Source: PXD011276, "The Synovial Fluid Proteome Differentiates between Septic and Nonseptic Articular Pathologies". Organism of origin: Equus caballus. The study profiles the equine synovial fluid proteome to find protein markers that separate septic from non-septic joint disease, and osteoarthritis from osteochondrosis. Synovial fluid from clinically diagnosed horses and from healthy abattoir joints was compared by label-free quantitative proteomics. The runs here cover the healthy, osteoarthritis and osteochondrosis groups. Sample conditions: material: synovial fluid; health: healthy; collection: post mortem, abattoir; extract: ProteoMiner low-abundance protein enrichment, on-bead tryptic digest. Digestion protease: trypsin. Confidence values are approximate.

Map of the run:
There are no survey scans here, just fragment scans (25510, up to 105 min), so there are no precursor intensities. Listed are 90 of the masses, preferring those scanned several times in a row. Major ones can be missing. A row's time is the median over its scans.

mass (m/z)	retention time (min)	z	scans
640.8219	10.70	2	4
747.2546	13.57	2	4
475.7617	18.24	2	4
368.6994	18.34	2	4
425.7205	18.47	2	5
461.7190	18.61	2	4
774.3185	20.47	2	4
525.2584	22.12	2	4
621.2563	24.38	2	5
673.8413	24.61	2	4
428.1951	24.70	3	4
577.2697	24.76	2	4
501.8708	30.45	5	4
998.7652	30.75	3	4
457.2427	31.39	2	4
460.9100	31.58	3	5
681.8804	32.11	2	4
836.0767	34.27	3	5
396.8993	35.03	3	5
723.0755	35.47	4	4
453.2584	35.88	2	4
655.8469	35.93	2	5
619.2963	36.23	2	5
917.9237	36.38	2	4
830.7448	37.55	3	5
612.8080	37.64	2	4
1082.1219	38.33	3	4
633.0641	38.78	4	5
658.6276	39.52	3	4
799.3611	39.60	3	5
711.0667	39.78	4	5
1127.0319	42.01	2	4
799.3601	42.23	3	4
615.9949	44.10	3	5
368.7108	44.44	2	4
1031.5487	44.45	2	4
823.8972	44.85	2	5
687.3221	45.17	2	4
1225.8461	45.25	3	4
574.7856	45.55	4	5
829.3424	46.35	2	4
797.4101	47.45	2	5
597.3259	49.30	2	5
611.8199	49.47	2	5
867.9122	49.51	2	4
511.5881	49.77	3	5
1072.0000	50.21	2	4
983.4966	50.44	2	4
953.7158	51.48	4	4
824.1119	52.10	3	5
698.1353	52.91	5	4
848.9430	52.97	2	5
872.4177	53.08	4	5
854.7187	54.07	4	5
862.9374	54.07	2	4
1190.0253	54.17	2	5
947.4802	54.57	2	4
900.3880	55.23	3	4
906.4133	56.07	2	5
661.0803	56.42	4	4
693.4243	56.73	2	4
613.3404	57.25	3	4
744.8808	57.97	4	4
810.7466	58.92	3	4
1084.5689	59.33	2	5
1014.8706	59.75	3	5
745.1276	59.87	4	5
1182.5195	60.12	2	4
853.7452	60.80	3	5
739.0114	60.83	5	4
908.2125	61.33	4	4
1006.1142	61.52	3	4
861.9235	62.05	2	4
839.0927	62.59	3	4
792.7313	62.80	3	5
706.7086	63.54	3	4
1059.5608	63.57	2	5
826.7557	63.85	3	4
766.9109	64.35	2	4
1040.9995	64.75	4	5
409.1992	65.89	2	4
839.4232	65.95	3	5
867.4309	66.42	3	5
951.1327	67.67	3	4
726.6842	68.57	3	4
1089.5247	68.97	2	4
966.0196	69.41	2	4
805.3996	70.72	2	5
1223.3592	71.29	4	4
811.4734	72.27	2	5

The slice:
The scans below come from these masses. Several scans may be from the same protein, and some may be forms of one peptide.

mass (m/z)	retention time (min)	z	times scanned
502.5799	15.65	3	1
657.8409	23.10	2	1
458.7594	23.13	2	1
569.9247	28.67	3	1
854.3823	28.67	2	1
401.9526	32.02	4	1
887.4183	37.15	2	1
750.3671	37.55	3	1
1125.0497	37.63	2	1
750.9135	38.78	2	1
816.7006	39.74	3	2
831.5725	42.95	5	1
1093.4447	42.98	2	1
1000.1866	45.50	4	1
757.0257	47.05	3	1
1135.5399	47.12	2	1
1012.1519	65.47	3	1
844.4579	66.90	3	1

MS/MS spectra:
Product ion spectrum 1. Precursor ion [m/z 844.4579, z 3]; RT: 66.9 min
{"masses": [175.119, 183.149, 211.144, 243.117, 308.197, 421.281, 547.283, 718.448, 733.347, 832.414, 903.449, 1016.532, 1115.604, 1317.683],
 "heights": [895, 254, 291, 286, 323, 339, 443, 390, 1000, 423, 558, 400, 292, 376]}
Putative peptide: LPPLPVTPGMEGAGVVIAVGEGVTDR (90%)
Fragment annotation: y1 (175.12); a2 (183.15); b2 (211.14); b3 (308.20); b4 (421.28); y5 (547.28); b7 (718.45); y7 (733.35); y8 (832.41); y9 (903.45); y10 (1016.53); y11 (1115.60); b14 (1317.68)

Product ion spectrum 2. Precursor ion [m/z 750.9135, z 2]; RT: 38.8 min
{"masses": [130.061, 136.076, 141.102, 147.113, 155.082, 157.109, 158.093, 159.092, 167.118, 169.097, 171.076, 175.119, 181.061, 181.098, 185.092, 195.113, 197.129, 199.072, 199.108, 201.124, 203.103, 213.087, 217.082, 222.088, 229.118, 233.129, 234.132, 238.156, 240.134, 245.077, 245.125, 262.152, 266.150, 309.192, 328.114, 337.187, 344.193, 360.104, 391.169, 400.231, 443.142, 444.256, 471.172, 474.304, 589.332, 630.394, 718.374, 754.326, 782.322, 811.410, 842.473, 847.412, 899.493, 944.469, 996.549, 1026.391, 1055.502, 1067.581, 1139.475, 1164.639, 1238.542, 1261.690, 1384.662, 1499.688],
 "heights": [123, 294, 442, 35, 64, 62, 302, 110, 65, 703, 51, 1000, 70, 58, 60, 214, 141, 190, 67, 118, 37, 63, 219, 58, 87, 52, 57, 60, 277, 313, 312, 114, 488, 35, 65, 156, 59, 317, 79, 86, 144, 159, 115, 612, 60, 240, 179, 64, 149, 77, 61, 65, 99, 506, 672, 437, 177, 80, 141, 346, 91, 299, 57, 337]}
Putative peptide: PAAPPAPGPDQLTLR (99%)
Fragment annotation: a2 (141.10); y1-H2O (157.11); y1-NH3 (158.09); b2 (169.10); y1 (175.12); b3 (240.13); int. APP (266.15); a4 (309.19); b4 (337.19); y5 (630.39); y7 (842.47); y8 (899.49); y9 (996.55); y10 (1067.58); y11 (1164.64); y12 (1261.69)

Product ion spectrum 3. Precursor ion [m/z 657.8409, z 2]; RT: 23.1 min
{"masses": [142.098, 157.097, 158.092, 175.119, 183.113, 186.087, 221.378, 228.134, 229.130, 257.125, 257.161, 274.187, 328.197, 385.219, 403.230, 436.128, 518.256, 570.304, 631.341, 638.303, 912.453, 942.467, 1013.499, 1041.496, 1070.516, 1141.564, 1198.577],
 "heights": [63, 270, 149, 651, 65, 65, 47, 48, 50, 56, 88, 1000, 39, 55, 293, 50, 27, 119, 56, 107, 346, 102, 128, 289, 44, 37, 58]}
Putative peptide: VGAGAGDRLDEVR (99%)
Fragment annotation: b2 (157.10); y1-NH3 (158.09); y1 (175.12); int. GAG (186.09); b3 (228.13); int. GAGA (257.13); y2-NH3 (257.16); y2 (274.19); y3-H2O (385.22); y3 (403.23); y4 (518.26); y5 (631.34); b10 (912.45); y8-NH3 (942.47); y9-NH3 (1013.50); b11 (1041.50); y10-NH3 (1070.52); y11-NH3 (1141.56); y12-NH3 (1198.58)

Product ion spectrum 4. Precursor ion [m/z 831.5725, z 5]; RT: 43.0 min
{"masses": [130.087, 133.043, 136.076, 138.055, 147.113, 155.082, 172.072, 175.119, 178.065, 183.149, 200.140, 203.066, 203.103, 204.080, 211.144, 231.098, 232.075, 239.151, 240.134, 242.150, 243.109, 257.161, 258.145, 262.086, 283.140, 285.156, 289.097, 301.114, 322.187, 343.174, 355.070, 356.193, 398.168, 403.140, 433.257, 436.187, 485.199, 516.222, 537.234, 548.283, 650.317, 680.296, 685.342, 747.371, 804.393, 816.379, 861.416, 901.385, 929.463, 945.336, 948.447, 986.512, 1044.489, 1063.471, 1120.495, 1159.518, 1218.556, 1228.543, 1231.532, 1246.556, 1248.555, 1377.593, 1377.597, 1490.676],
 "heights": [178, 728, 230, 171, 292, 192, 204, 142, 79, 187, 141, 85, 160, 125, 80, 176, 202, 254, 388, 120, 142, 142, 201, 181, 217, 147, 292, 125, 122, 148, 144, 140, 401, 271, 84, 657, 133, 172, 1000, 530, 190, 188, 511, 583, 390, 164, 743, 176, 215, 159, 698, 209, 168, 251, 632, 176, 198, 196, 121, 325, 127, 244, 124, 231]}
Putative peptide: RLYDHMIDDSMIC(+57.02)AGNLQKPGQDSC(+57.02)QGDSGGPLTC(+57.02)EK (99%)
Fragment annotation: y1-NH3 (130.09); Imm-C(cam) (133.04); Imm-Y (136.08); y1 (147.11); int. PG (155.08); int. GN (172.07); int. PL-CO (183.15); int. DS (203.07); int. C(+57.02)A-CO (204.08); int. PL (211.14); int. C(+57.02)A (232.08); int. LQ (242.15); int. AGN (243.11); int. QK (257.16); y2-H2O (258.15); int. TC(+57.02) (262.09); int. PGQ (283.14); int. GNL (285.16); int. C(+57.02)Q (289.10); int. GQD (301.11); b5^2 (343.17); int. NLQ (356.19); int. PGQD (398.17); int. C(+57.02)AGN (403.14); b3 (433.26); y3 (436.19); int. PGQDS (485.20); y4 (537.23); b4 (548.28); y5 (650.32); b11-H2O^2 (680.30); b5 (685.34); y6 (747.37); y7 (804.39); b6 (816.38); y8 (861.42); b7 (929.46); y9 (948.45); b8 (1044.49); y10 (1063.47); y11 (1120.50); b9 (1159.52); a10 (1218.56); b10-H2O (1228.54); y12-NH3 (1231.53); b10 (1246.56); y12 (1248.56); b11 (1377.59); b12 (1490.68)

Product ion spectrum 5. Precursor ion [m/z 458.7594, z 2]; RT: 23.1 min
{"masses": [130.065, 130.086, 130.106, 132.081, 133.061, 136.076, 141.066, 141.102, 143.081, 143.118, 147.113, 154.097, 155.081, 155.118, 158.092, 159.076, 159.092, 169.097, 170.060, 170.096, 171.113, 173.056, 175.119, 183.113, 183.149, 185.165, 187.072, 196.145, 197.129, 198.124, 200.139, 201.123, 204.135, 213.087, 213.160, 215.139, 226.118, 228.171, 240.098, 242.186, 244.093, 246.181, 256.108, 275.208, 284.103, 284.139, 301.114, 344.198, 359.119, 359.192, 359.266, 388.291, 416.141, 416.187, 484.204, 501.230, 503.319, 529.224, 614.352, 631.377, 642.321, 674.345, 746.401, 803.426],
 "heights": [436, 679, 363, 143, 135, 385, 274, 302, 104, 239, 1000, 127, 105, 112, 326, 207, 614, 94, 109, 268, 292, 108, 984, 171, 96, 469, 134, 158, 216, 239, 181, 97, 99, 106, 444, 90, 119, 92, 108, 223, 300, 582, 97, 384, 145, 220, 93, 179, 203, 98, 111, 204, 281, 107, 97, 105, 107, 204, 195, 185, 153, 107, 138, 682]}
Putative peptide: LGDQDLKK (99%)
Fragment annotation: y1-NH3 (130.09); a2 (143.12); y1 (147.11); b2 (171.11); y2 (275.21); int. GDQ (301.11); int. DQD (359.12); y3 (388.29); int. GDQD (416.14); a5 (501.23); y4 (503.32); b5 (529.22); y5-NH3 (614.35); y5 (631.38); y6 (746.40); y7 (803.43)

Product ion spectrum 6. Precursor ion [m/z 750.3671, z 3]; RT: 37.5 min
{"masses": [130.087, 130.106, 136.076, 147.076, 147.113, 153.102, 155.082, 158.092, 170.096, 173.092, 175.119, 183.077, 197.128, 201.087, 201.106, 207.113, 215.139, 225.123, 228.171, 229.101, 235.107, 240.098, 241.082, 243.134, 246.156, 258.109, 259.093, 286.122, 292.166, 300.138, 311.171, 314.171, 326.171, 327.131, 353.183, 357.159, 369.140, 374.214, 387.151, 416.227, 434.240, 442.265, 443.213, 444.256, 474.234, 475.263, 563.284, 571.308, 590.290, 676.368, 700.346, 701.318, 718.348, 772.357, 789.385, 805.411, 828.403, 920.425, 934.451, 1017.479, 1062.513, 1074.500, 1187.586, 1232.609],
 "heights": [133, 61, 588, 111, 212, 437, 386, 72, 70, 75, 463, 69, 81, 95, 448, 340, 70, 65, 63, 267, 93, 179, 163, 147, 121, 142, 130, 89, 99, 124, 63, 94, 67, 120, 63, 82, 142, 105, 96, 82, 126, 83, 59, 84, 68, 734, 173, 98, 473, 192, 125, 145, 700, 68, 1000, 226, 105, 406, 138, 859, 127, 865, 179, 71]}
Putative peptide: AYKAELEEQLGPMAQDTQAR (99%)
Fragment annotation: Imm-Y (136.08); int. GP (155.08); y1-NH3 (158.09); int. AE-CO (173.09); y1 (175.12); int. AE-H2O (183.08); int. AE (201.09); int. PM-CO (201.11); a2 (207.11); int. EL-CO (215.14); int. EL-H2O (225.12); int. PM (229.10); b2 (235.11); int. EQ-H2O (240.10); int. EE-H2O (241.08); int. EL (243.13); y2 (246.16); int. EQ (258.11); int. EE (259.09); int. GPM (286.12); int. YK (292.17); int. PMA (300.14); int. AEL (314.17); int. GPMA (357.16); int. EEQ-H2O (369.14); y3 (374.21); int. EEQ (387.15); b4-H2O (416.23); b4 (434.24); int. KAEL (442.27); int. AELE (443.21); y4 (475.26); b5 (563.28); y5 (590.29); b6 (676.37); y6-NH3 (701.32); y6 (718.35); y7-NH3 (772.36); y7 (789.39); b7 (805.41); y8 (920.43); b8 (934.45); y9 (1017.48); b9 (1062.51); y10 (1074.50); y11 (1187.59); b11 (1232.61)

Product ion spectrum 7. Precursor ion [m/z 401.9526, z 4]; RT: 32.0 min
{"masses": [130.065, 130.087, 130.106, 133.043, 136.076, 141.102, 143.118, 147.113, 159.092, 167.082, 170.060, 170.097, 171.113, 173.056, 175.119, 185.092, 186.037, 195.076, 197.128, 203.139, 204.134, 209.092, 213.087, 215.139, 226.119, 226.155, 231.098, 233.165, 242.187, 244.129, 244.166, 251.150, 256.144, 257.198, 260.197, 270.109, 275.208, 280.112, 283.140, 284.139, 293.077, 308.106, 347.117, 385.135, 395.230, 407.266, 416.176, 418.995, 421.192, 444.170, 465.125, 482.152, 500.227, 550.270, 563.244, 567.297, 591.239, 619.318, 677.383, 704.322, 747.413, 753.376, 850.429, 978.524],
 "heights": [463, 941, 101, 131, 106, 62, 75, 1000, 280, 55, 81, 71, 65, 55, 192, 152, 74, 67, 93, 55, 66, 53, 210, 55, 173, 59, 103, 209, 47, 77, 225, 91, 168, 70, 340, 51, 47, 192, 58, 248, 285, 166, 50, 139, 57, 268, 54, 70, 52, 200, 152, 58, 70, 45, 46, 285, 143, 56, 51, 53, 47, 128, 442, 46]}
Putative peptide: NPDGDKKPWC(+57.02)FIK (99%)
Fragment annotation: y1-NH3 (130.09); Imm-C(cam) (133.04); y1 (147.11); Imm-W (159.09); int. DG (173.06); int. PD-CO (185.09); b2-NH3 (195.08); y3^2 (204.13); int. PD (213.09); int. KP (226.16); y2-H2O (242.19); int. DK (244.13); int. PW-CO (256.14); int. KK (257.20); y2 (260.20); int. PDG (270.11); int. C(+57.02)F-CO (280.11); int. PW (284.14); int. C(+57.02)F (308.11); int. WC(+57.02) (347.12); int. PDGD (385.14); y3 (407.27); int. DGDK (416.18); int. C(+57.02)FI (421.19); int. PWC(+57.02) (444.17); b5-NH3 (482.15); y4-NH3 (550.27); y4 (567.30); int. PWC(+57.02)F (591.24); int. PWC(+57.02)FI (704.32); y5 (753.38); y6 (850.43); y7 (978.52)

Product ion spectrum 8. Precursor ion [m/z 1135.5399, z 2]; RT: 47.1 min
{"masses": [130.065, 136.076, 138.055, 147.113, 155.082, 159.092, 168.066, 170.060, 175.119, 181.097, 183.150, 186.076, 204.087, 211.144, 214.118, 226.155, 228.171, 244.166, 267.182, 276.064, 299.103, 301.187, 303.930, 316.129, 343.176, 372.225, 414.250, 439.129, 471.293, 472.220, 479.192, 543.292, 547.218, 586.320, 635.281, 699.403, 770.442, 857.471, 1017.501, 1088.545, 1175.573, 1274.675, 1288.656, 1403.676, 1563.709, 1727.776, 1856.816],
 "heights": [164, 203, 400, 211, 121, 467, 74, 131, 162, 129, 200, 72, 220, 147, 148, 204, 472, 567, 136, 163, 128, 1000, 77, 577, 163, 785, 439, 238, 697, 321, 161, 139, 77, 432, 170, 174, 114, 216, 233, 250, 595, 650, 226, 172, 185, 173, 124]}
Putative peptide: VKWEYC(+57.02)DISAC(+57.02)SALDVAGPK at M+1 (99%)
Fragment annotation: Imm-Y (136.08); y1 (147.11); int. GP (155.08); Imm-W (159.09); b2-NH3 (211.14); y2-H2O (226.16); b2 (228.17); y2 (244.17); int. C(+57.02)D (276.06); y3 (301.19); int. WE (316.13); y4 (372.23); b3 (414.25); int. YC(+57.02)D (439.13); y5 (471.29); int. WEY (479.19); b4 (543.29); y6 (586.32); y7 (699.40); y8 (770.44); y9 (857.47); y10 (1017.50); y11 (1088.55); y12 (1175.57); y13 (1288.66); y14 (1403.68); y15 (1563.71)

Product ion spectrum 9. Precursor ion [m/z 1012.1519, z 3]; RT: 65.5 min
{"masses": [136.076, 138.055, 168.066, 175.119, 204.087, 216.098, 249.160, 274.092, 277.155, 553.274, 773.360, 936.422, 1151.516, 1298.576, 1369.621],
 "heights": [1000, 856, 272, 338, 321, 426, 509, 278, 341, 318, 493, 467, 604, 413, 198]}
Putative peptide: LYTSPTWSASITAASQAFSQYGYNTYR (90%)
Fragment annotation: Imm-Y (136.08); y1 (175.12); int. SQ (216.10); a2 (249.16); b2 (277.16); y4 (553.27); y6 (773.36); y7 (936.42); y9 (1151.52); y10 (1298.58); y11 (1369.62)

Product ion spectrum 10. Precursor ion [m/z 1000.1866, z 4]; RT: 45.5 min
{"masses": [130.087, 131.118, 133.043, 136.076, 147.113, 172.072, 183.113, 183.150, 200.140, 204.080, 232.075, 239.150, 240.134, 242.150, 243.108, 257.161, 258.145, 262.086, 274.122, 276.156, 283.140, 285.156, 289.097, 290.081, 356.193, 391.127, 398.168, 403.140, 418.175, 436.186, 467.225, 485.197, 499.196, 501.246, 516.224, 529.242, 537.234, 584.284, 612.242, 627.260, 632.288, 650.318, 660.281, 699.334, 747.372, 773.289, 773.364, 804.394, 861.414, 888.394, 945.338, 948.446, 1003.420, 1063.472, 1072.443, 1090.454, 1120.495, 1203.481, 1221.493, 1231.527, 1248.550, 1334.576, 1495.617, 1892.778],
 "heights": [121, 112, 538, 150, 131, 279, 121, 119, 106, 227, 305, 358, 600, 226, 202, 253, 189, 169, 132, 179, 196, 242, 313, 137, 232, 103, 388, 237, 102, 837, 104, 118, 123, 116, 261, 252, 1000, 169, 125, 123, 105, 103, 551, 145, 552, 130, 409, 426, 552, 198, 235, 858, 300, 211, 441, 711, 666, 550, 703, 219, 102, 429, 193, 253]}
Compared with scan 4, this peptide measures about 156.11 Da lighter. Recurring here: scan 4's y5, y6, y7, y8, y9, y10, y11 and y12. Moved by the same mass: that scan's b5 to 529.24 (b4 here), b6 to 660.28 (b5 here), b7 to 773.36 (b6 here), b8 to 888.39 (b7 here), b9 to 1003.42 (b8 here).
Putative peptide: LYDHMIDDSMIC(+57.02)AGNLQKPGQDSC(+57.02)QGDSGGPLTC(+57.02)EK (99%)
Fragment annotation: y1-NH3 (130.09); Imm-C(cam) (133.04); Imm-Y (136.08); y1 (147.11); int. GN (172.07); int. C(+57.02)A-CO (204.08); int. C(+57.02)A (232.08); int. LQ (242.15); int. AGN (243.11); int. QK (257.16); y2-H2O (258.15); int. TC(+57.02) (262.09); int. IC(+57.02) (274.12); y2 (276.16); int. PGQ (283.14); int. GNL (285.16); int. C(+57.02)Q (289.10); int. C(+57.02)E (290.08); int. NLQ (356.19); int. TC(+57.02)E (391.13); int. PGQD (398.17); int. C(+57.02)AGN (403.14); y3-H2O (418.18); y3 (436.19); int. PGQDS (485.20); a4 (501.25); b4 (529.24); y4 (537.23); a5 (632.29); y5 (650.32); b5 (660.28); y6 (747.37); b6 (773.36); y7 (804.39); y8 (861.41); b7 (888.39); y9 (948.45); b8 (1003.42); y10 (1063.47); b9-H2O (1072.44); b9 (1090.45); y11 (1120.50); b10-H2O (1203.48); b10 (1221.49); y12-NH3 (1231.53); y12 (1248.55); b11 (1334.58); y14 (1495.62); y18 (1892.78)

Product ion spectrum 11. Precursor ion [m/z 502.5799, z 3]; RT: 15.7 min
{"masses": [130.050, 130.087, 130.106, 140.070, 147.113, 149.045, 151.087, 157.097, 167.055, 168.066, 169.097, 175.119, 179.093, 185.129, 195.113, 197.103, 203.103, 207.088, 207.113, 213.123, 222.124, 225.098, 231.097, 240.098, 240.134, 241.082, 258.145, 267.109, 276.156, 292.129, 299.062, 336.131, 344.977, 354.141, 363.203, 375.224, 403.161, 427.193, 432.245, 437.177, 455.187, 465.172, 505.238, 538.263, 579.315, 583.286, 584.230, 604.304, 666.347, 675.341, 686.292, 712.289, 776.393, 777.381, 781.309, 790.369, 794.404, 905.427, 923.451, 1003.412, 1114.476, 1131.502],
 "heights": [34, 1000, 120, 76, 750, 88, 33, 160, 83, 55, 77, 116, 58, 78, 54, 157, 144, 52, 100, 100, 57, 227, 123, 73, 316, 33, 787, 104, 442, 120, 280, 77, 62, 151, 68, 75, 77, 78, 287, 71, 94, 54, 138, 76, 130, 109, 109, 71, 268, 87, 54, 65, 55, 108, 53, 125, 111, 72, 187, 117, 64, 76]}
Putative peptide: KTESHEQSFGVEK (99%)
Fragment annotation: y1-NH3 (130.09); y1 (147.11); int. GV (157.10); int. SH-CO (197.10); int. TE-CO (203.10); int. SH-H2O (207.09); b2-NH3 (213.12); int. SH (225.10); int. TE (231.10); y2-H2O (258.15); int. HE (267.11); y2 (276.16); int. SFG (292.13); int. ESH-H2O (336.13); int. ESH (354.14); y3 (375.22); y4 (432.25); int. TESH (455.19); y5 (579.32); b5 (583.29); y6 (666.35); y7-H2O (776.39); y7-NH3 (777.38); y7 (794.40); y8 (923.45); b10-NH3 (1114.48); b10 (1131.50)
Further peaks fit a co-eluting peptide: VNDAVTNDR, 2+, precursor 502.24. Ions: y1 (175.12); y4 (505.24); y5 (604.30); y6 (675.34); y7 (790.37)

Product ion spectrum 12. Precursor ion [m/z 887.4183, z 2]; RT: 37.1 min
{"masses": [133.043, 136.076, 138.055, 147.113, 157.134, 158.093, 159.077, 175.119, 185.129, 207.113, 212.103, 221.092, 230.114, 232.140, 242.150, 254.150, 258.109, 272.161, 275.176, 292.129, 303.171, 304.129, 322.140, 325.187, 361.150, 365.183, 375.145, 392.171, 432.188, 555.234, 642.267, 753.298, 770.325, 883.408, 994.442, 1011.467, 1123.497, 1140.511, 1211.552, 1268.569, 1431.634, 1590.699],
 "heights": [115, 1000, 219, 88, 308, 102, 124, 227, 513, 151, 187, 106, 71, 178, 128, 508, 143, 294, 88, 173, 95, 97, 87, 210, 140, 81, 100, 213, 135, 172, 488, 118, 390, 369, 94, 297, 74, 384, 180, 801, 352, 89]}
Putative peptide: LASAYGAEQLQSYC(+57.02)GR (99%)
Fragment annotation: Imm-C(cam) (133.04); Imm-Y (136.08); a2 (157.13); y1-NH3 (158.09); int. AS (159.08); y1 (175.12); b2 (185.13); int. ASA-H2O (212.10); int. YG (221.09); int. ASA (230.11); y2 (232.14); int. QL (242.15); b3-H2O (254.15); int. EQ (258.11); b3 (272.16); int. AYG (292.13); int. SAY-H2O (304.13); int. SAY (322.14); b4-H2O (325.19); y3-NH3 (375.15); y3 (392.17); y4 (555.23); y5 (642.27); y6-NH3 (753.30); y6 (770.33); y7 (883.41); y8-NH3 (994.44); y8 (1011.47); y9 (1140.51); y10 (1211.55); y11 (1268.57); y12 (1431.63)

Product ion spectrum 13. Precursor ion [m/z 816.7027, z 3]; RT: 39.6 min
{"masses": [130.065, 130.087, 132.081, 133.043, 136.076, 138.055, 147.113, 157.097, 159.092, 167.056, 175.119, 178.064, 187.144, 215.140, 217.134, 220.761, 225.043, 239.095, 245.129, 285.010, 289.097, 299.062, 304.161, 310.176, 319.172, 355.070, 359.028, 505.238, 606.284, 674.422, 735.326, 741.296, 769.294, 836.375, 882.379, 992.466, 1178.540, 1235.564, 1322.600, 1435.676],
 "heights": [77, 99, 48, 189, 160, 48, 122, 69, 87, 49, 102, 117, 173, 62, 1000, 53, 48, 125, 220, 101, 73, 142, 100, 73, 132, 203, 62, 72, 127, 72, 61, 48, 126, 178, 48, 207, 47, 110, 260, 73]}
Putative peptide: PFPSGTEC(+57.02)HISGWGVTETGEGSR (99%)
Fragment annotation: Imm-C(cam) (133.04); int. GV (157.10); Imm-W (159.09); y1 (175.12); a2 (217.13); b2 (245.13); y3 (319.17); y5 (505.24); y6 (606.28); y7 (735.33); y8 (836.38); y10 (992.47); y11 (1178.54); y12 (1235.56); y13 (1322.60); y14 (1435.68)

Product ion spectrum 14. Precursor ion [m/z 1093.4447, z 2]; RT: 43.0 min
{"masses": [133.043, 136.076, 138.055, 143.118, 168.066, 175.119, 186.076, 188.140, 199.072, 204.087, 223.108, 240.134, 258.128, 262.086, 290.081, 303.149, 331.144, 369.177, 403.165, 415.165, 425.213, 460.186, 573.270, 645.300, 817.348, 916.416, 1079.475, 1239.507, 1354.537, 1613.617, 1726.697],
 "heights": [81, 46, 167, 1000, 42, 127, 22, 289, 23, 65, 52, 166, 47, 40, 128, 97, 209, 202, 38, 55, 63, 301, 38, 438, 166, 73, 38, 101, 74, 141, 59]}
Putative peptide: (+57.02)-LC(+57.02)EIGSDDC(+57.02)YVGDGYSYR (85%); none of these (15%)
Fragment annotation: Imm-C(cam) (133.04); Imm-Y (136.08); a1 (143.12); y1 (175.12); int. C(+57.02)E-CO (262.09); int. C(+57.02)E (290.08); a2 (303.15); b2 (331.14); int. C(+57.02)EI (403.17); y3 (425.21); b3 (460.19); b4 (573.27); y5 (645.30); y7 (817.35); y8 (916.42); y9 (1079.48); y10 (1239.51); y11 (1354.54); y14 (1613.62); y15 (1726.70)

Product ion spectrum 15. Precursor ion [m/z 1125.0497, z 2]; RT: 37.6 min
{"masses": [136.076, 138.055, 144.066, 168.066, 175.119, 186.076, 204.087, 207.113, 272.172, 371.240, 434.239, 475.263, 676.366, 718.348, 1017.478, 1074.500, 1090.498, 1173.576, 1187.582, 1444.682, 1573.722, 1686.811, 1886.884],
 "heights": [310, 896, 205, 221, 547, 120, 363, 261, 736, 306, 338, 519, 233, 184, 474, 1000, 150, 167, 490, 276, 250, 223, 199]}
Same neutral mass as scan 6, in a different charge state and at about the same time. Recurring here: that scan's b4, b6, y1, y4, y6, y9, y10 and y11.
Putative peptide: AYKAELEEQLGPMAQDTQAR (99%)
Fragment annotation: Imm-Y (136.08); y1 (175.12); a2 (207.11); b4 (434.24); y4 (475.26); b6 (676.37); y6 (718.35); y9 (1017.48); y10 (1074.50); y11 (1187.58); y13 (1444.68); y14 (1573.72); y15 (1686.81); y17 (1886.88)

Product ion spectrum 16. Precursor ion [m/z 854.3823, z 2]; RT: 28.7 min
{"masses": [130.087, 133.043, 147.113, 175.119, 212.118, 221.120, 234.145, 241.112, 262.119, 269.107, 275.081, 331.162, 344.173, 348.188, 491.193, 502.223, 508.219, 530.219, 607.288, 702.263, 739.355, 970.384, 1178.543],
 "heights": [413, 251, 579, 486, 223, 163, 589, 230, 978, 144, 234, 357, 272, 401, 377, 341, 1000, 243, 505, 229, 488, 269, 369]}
Putative peptide: FNMHGDANTIVC(+57.02)NSK (99%)
Fragment annotation: y1-NH3 (130.09); Imm-C(cam) (133.04); y1 (147.11); y2 (234.15); int. MH-CO (241.11); b2 (262.12); int. MH (269.11); int. C(+57.02)N (275.08); y3-NH3 (331.16); y3 (348.19); y4-NH3 (491.19); a4 (502.22); y4 (508.22); b4 (530.22); y5 (607.29); b6 (702.26); b9-H2O (970.38); y11 (1178.54)

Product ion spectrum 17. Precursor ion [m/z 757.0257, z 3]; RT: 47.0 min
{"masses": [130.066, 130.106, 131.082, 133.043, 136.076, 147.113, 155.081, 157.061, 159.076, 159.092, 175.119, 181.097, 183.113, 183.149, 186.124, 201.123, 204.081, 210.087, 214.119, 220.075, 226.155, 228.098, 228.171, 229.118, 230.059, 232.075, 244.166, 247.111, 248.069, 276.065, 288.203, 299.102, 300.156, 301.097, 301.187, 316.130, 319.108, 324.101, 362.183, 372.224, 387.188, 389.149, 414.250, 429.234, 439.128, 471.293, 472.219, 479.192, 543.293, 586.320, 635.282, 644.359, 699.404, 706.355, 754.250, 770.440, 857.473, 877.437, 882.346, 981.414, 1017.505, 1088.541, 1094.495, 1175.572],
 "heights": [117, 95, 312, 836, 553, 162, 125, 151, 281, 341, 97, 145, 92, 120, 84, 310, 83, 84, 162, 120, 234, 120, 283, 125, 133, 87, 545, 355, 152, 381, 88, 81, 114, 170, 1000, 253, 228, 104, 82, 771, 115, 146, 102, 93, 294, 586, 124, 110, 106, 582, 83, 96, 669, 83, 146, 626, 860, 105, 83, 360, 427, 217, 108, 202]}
Putative peptide: VKWEYC(+57.02)DISAC(+57.02)SALDVAGPK (99%)
Fragment annotation: int. SA-CO (131.08); Imm-C(cam) (133.04); Imm-Y (136.08); y1 (147.11); int. GP (155.08); int. SA (159.08); Imm-W (159.09); int. IS-H2O (183.11); int. IS (201.12); int. AC(+57.02)-CO (204.08); int. C(+57.02)S-CO (220.08); y2-H2O (226.16); b2 (228.17); int. DI (229.12); int. C(+57.02)S-H2O (230.06); int. AC(+57.02) (232.08); y2 (244.17); int. C(+57.02)S (248.07); int. C(+57.02)D (276.07); int. ALD (300.16); int. SAC(+57.02)-H2O (301.10); y3 (301.19); int. WE (316.13); int. SAC(+57.02) (319.11); int. YC(+57.02) (324.10); y4 (372.22); int. DISA (387.19); int. C(+57.02)DI (389.15); b3 (414.25); int. YC(+57.02)D (439.13); y5 (471.29); int. WEY (479.19); b4 (543.29); y6 (586.32); y7 (699.40); b5 (706.36); y8 (770.44); y9 (857.47); b7 (981.41); y10 (1017.51); y11 (1088.54); b8 (1094.50); y12 (1175.57)

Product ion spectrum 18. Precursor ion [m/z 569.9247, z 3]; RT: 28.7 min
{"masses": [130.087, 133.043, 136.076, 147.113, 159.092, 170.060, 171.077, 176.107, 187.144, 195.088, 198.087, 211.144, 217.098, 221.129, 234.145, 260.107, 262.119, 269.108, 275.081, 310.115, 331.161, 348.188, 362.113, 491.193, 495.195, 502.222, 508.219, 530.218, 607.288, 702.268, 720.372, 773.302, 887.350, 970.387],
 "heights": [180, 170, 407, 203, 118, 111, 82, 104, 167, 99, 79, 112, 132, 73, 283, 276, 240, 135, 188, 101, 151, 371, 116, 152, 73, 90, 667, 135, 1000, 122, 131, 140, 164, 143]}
The same neutral mass as scan 16, in a different charge state and at about the same time. Shared peaks include scan 16's b2, b4, b6, y1, y2, y3, y4 and y5.
Putative peptide: FNMHGDANTIVC(+57.02)NSK (99%)
Fragment annotation: y1-NH3 (130.09); Imm-C(cam) (133.04); y1 (147.11); int. HG (195.09); y2 (234.15); int. VC(+57.02) (260.11); b2 (262.12); int. MH (269.11); int. C(+57.02)N (275.08); int. HGD (310.12); y3-NH3 (331.16); y3 (348.19); int. C(+57.02)NS (362.11); y4-NH3 (491.19); a4 (502.22); y4 (508.22); b4 (530.22); y5 (607.29); b6 (702.27); y6 (720.37); b7 (773.30); b8 (887.35); b9-H2O (970.39)

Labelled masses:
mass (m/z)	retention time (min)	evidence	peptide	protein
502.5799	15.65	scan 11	KTESHEQSFGVEK	HABP2
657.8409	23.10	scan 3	VGAGAGDRLDEVR	APOE
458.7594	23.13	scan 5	LGDQDLKK	HABP2
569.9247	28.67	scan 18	FNMHGDANTIVC(+57.02)NSK	Galectin (A0A9L0RP68)
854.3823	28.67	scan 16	FNMHGDANTIVC(+57.02)NSK	Galectin (A0A9L0RP68)
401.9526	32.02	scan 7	NPDGDKKPWC(+57.02)FIK	HABP2
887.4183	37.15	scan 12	LASAYGAEQLQSYC(+57.02)GR	LGALS3BP
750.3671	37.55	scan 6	AYKAELEEQLGPMAQDTQAR	APOE
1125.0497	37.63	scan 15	AYKAELEEQLGPMAQDTQAR	APOE
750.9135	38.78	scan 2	PAAPPAPGPDQLTLR	VAT1
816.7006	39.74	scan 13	PFPSGTEC(+57.02)HISGWGVTETGEGSR	HABP2
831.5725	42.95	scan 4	RLYDHMIDDSMIC(+57.02)AGNLQKPGQDSC(+57.02)QGDSGGPLTC(+57.02)EK	HABP2
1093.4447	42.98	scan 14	(+57.02)-LC(+57.02)EIGSDDC(+57.02)YVGDGYSYR	HABP2
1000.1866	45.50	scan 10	LYDHMIDDSMIC(+57.02)AGNLQKPGQDSC(+57.02)QGDSGGPLTC(+57.02)EK	HABP2
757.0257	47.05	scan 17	VKWEYC(+57.02)DISAC(+57.02)SALDVAGPK	HABP2
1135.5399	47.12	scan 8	VKWEYC(+57.02)DISAC(+57.02)SALDVAGPK at M+1	HABP2
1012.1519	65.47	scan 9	LYTSPTWSASITAASQAFSQYGYNTYR	LGALS3BP
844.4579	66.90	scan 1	LPPLPVTPGMEGAGVVIAVGEGVTDR	VAT1

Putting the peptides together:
- Scans 1 and 2: 2 peptides of Synaptic vesicle membrane protein VAT-1 homolog (VAT1, F6XC16). These scans cover residues 75-89 and 110-135 of its 422 residues.
- Scans 3, 6 and 15: 2 peptides of Apolipoprotein E (APOE, F6VBP9). These scans cover residues 88-107 and 232-244 of its 303 residues.
- Scans 4, 5, 7, 8, 10, 11, 13, 14 and 17: 8 peptides of Factor VII-activating protease (HABP2, A0A5F5PJC3). These scans cover residues 145-162, 207-219, 225-244, 334-353, 399-421 and 440-476 of its 519 residues.
- Scans 9 and 12: 2 peptides of Galectin-3-binding protein (LGALS3BP, A0A3Q2I8H8). These scans cover residues 230-245 and 408-434 of its 567 residues.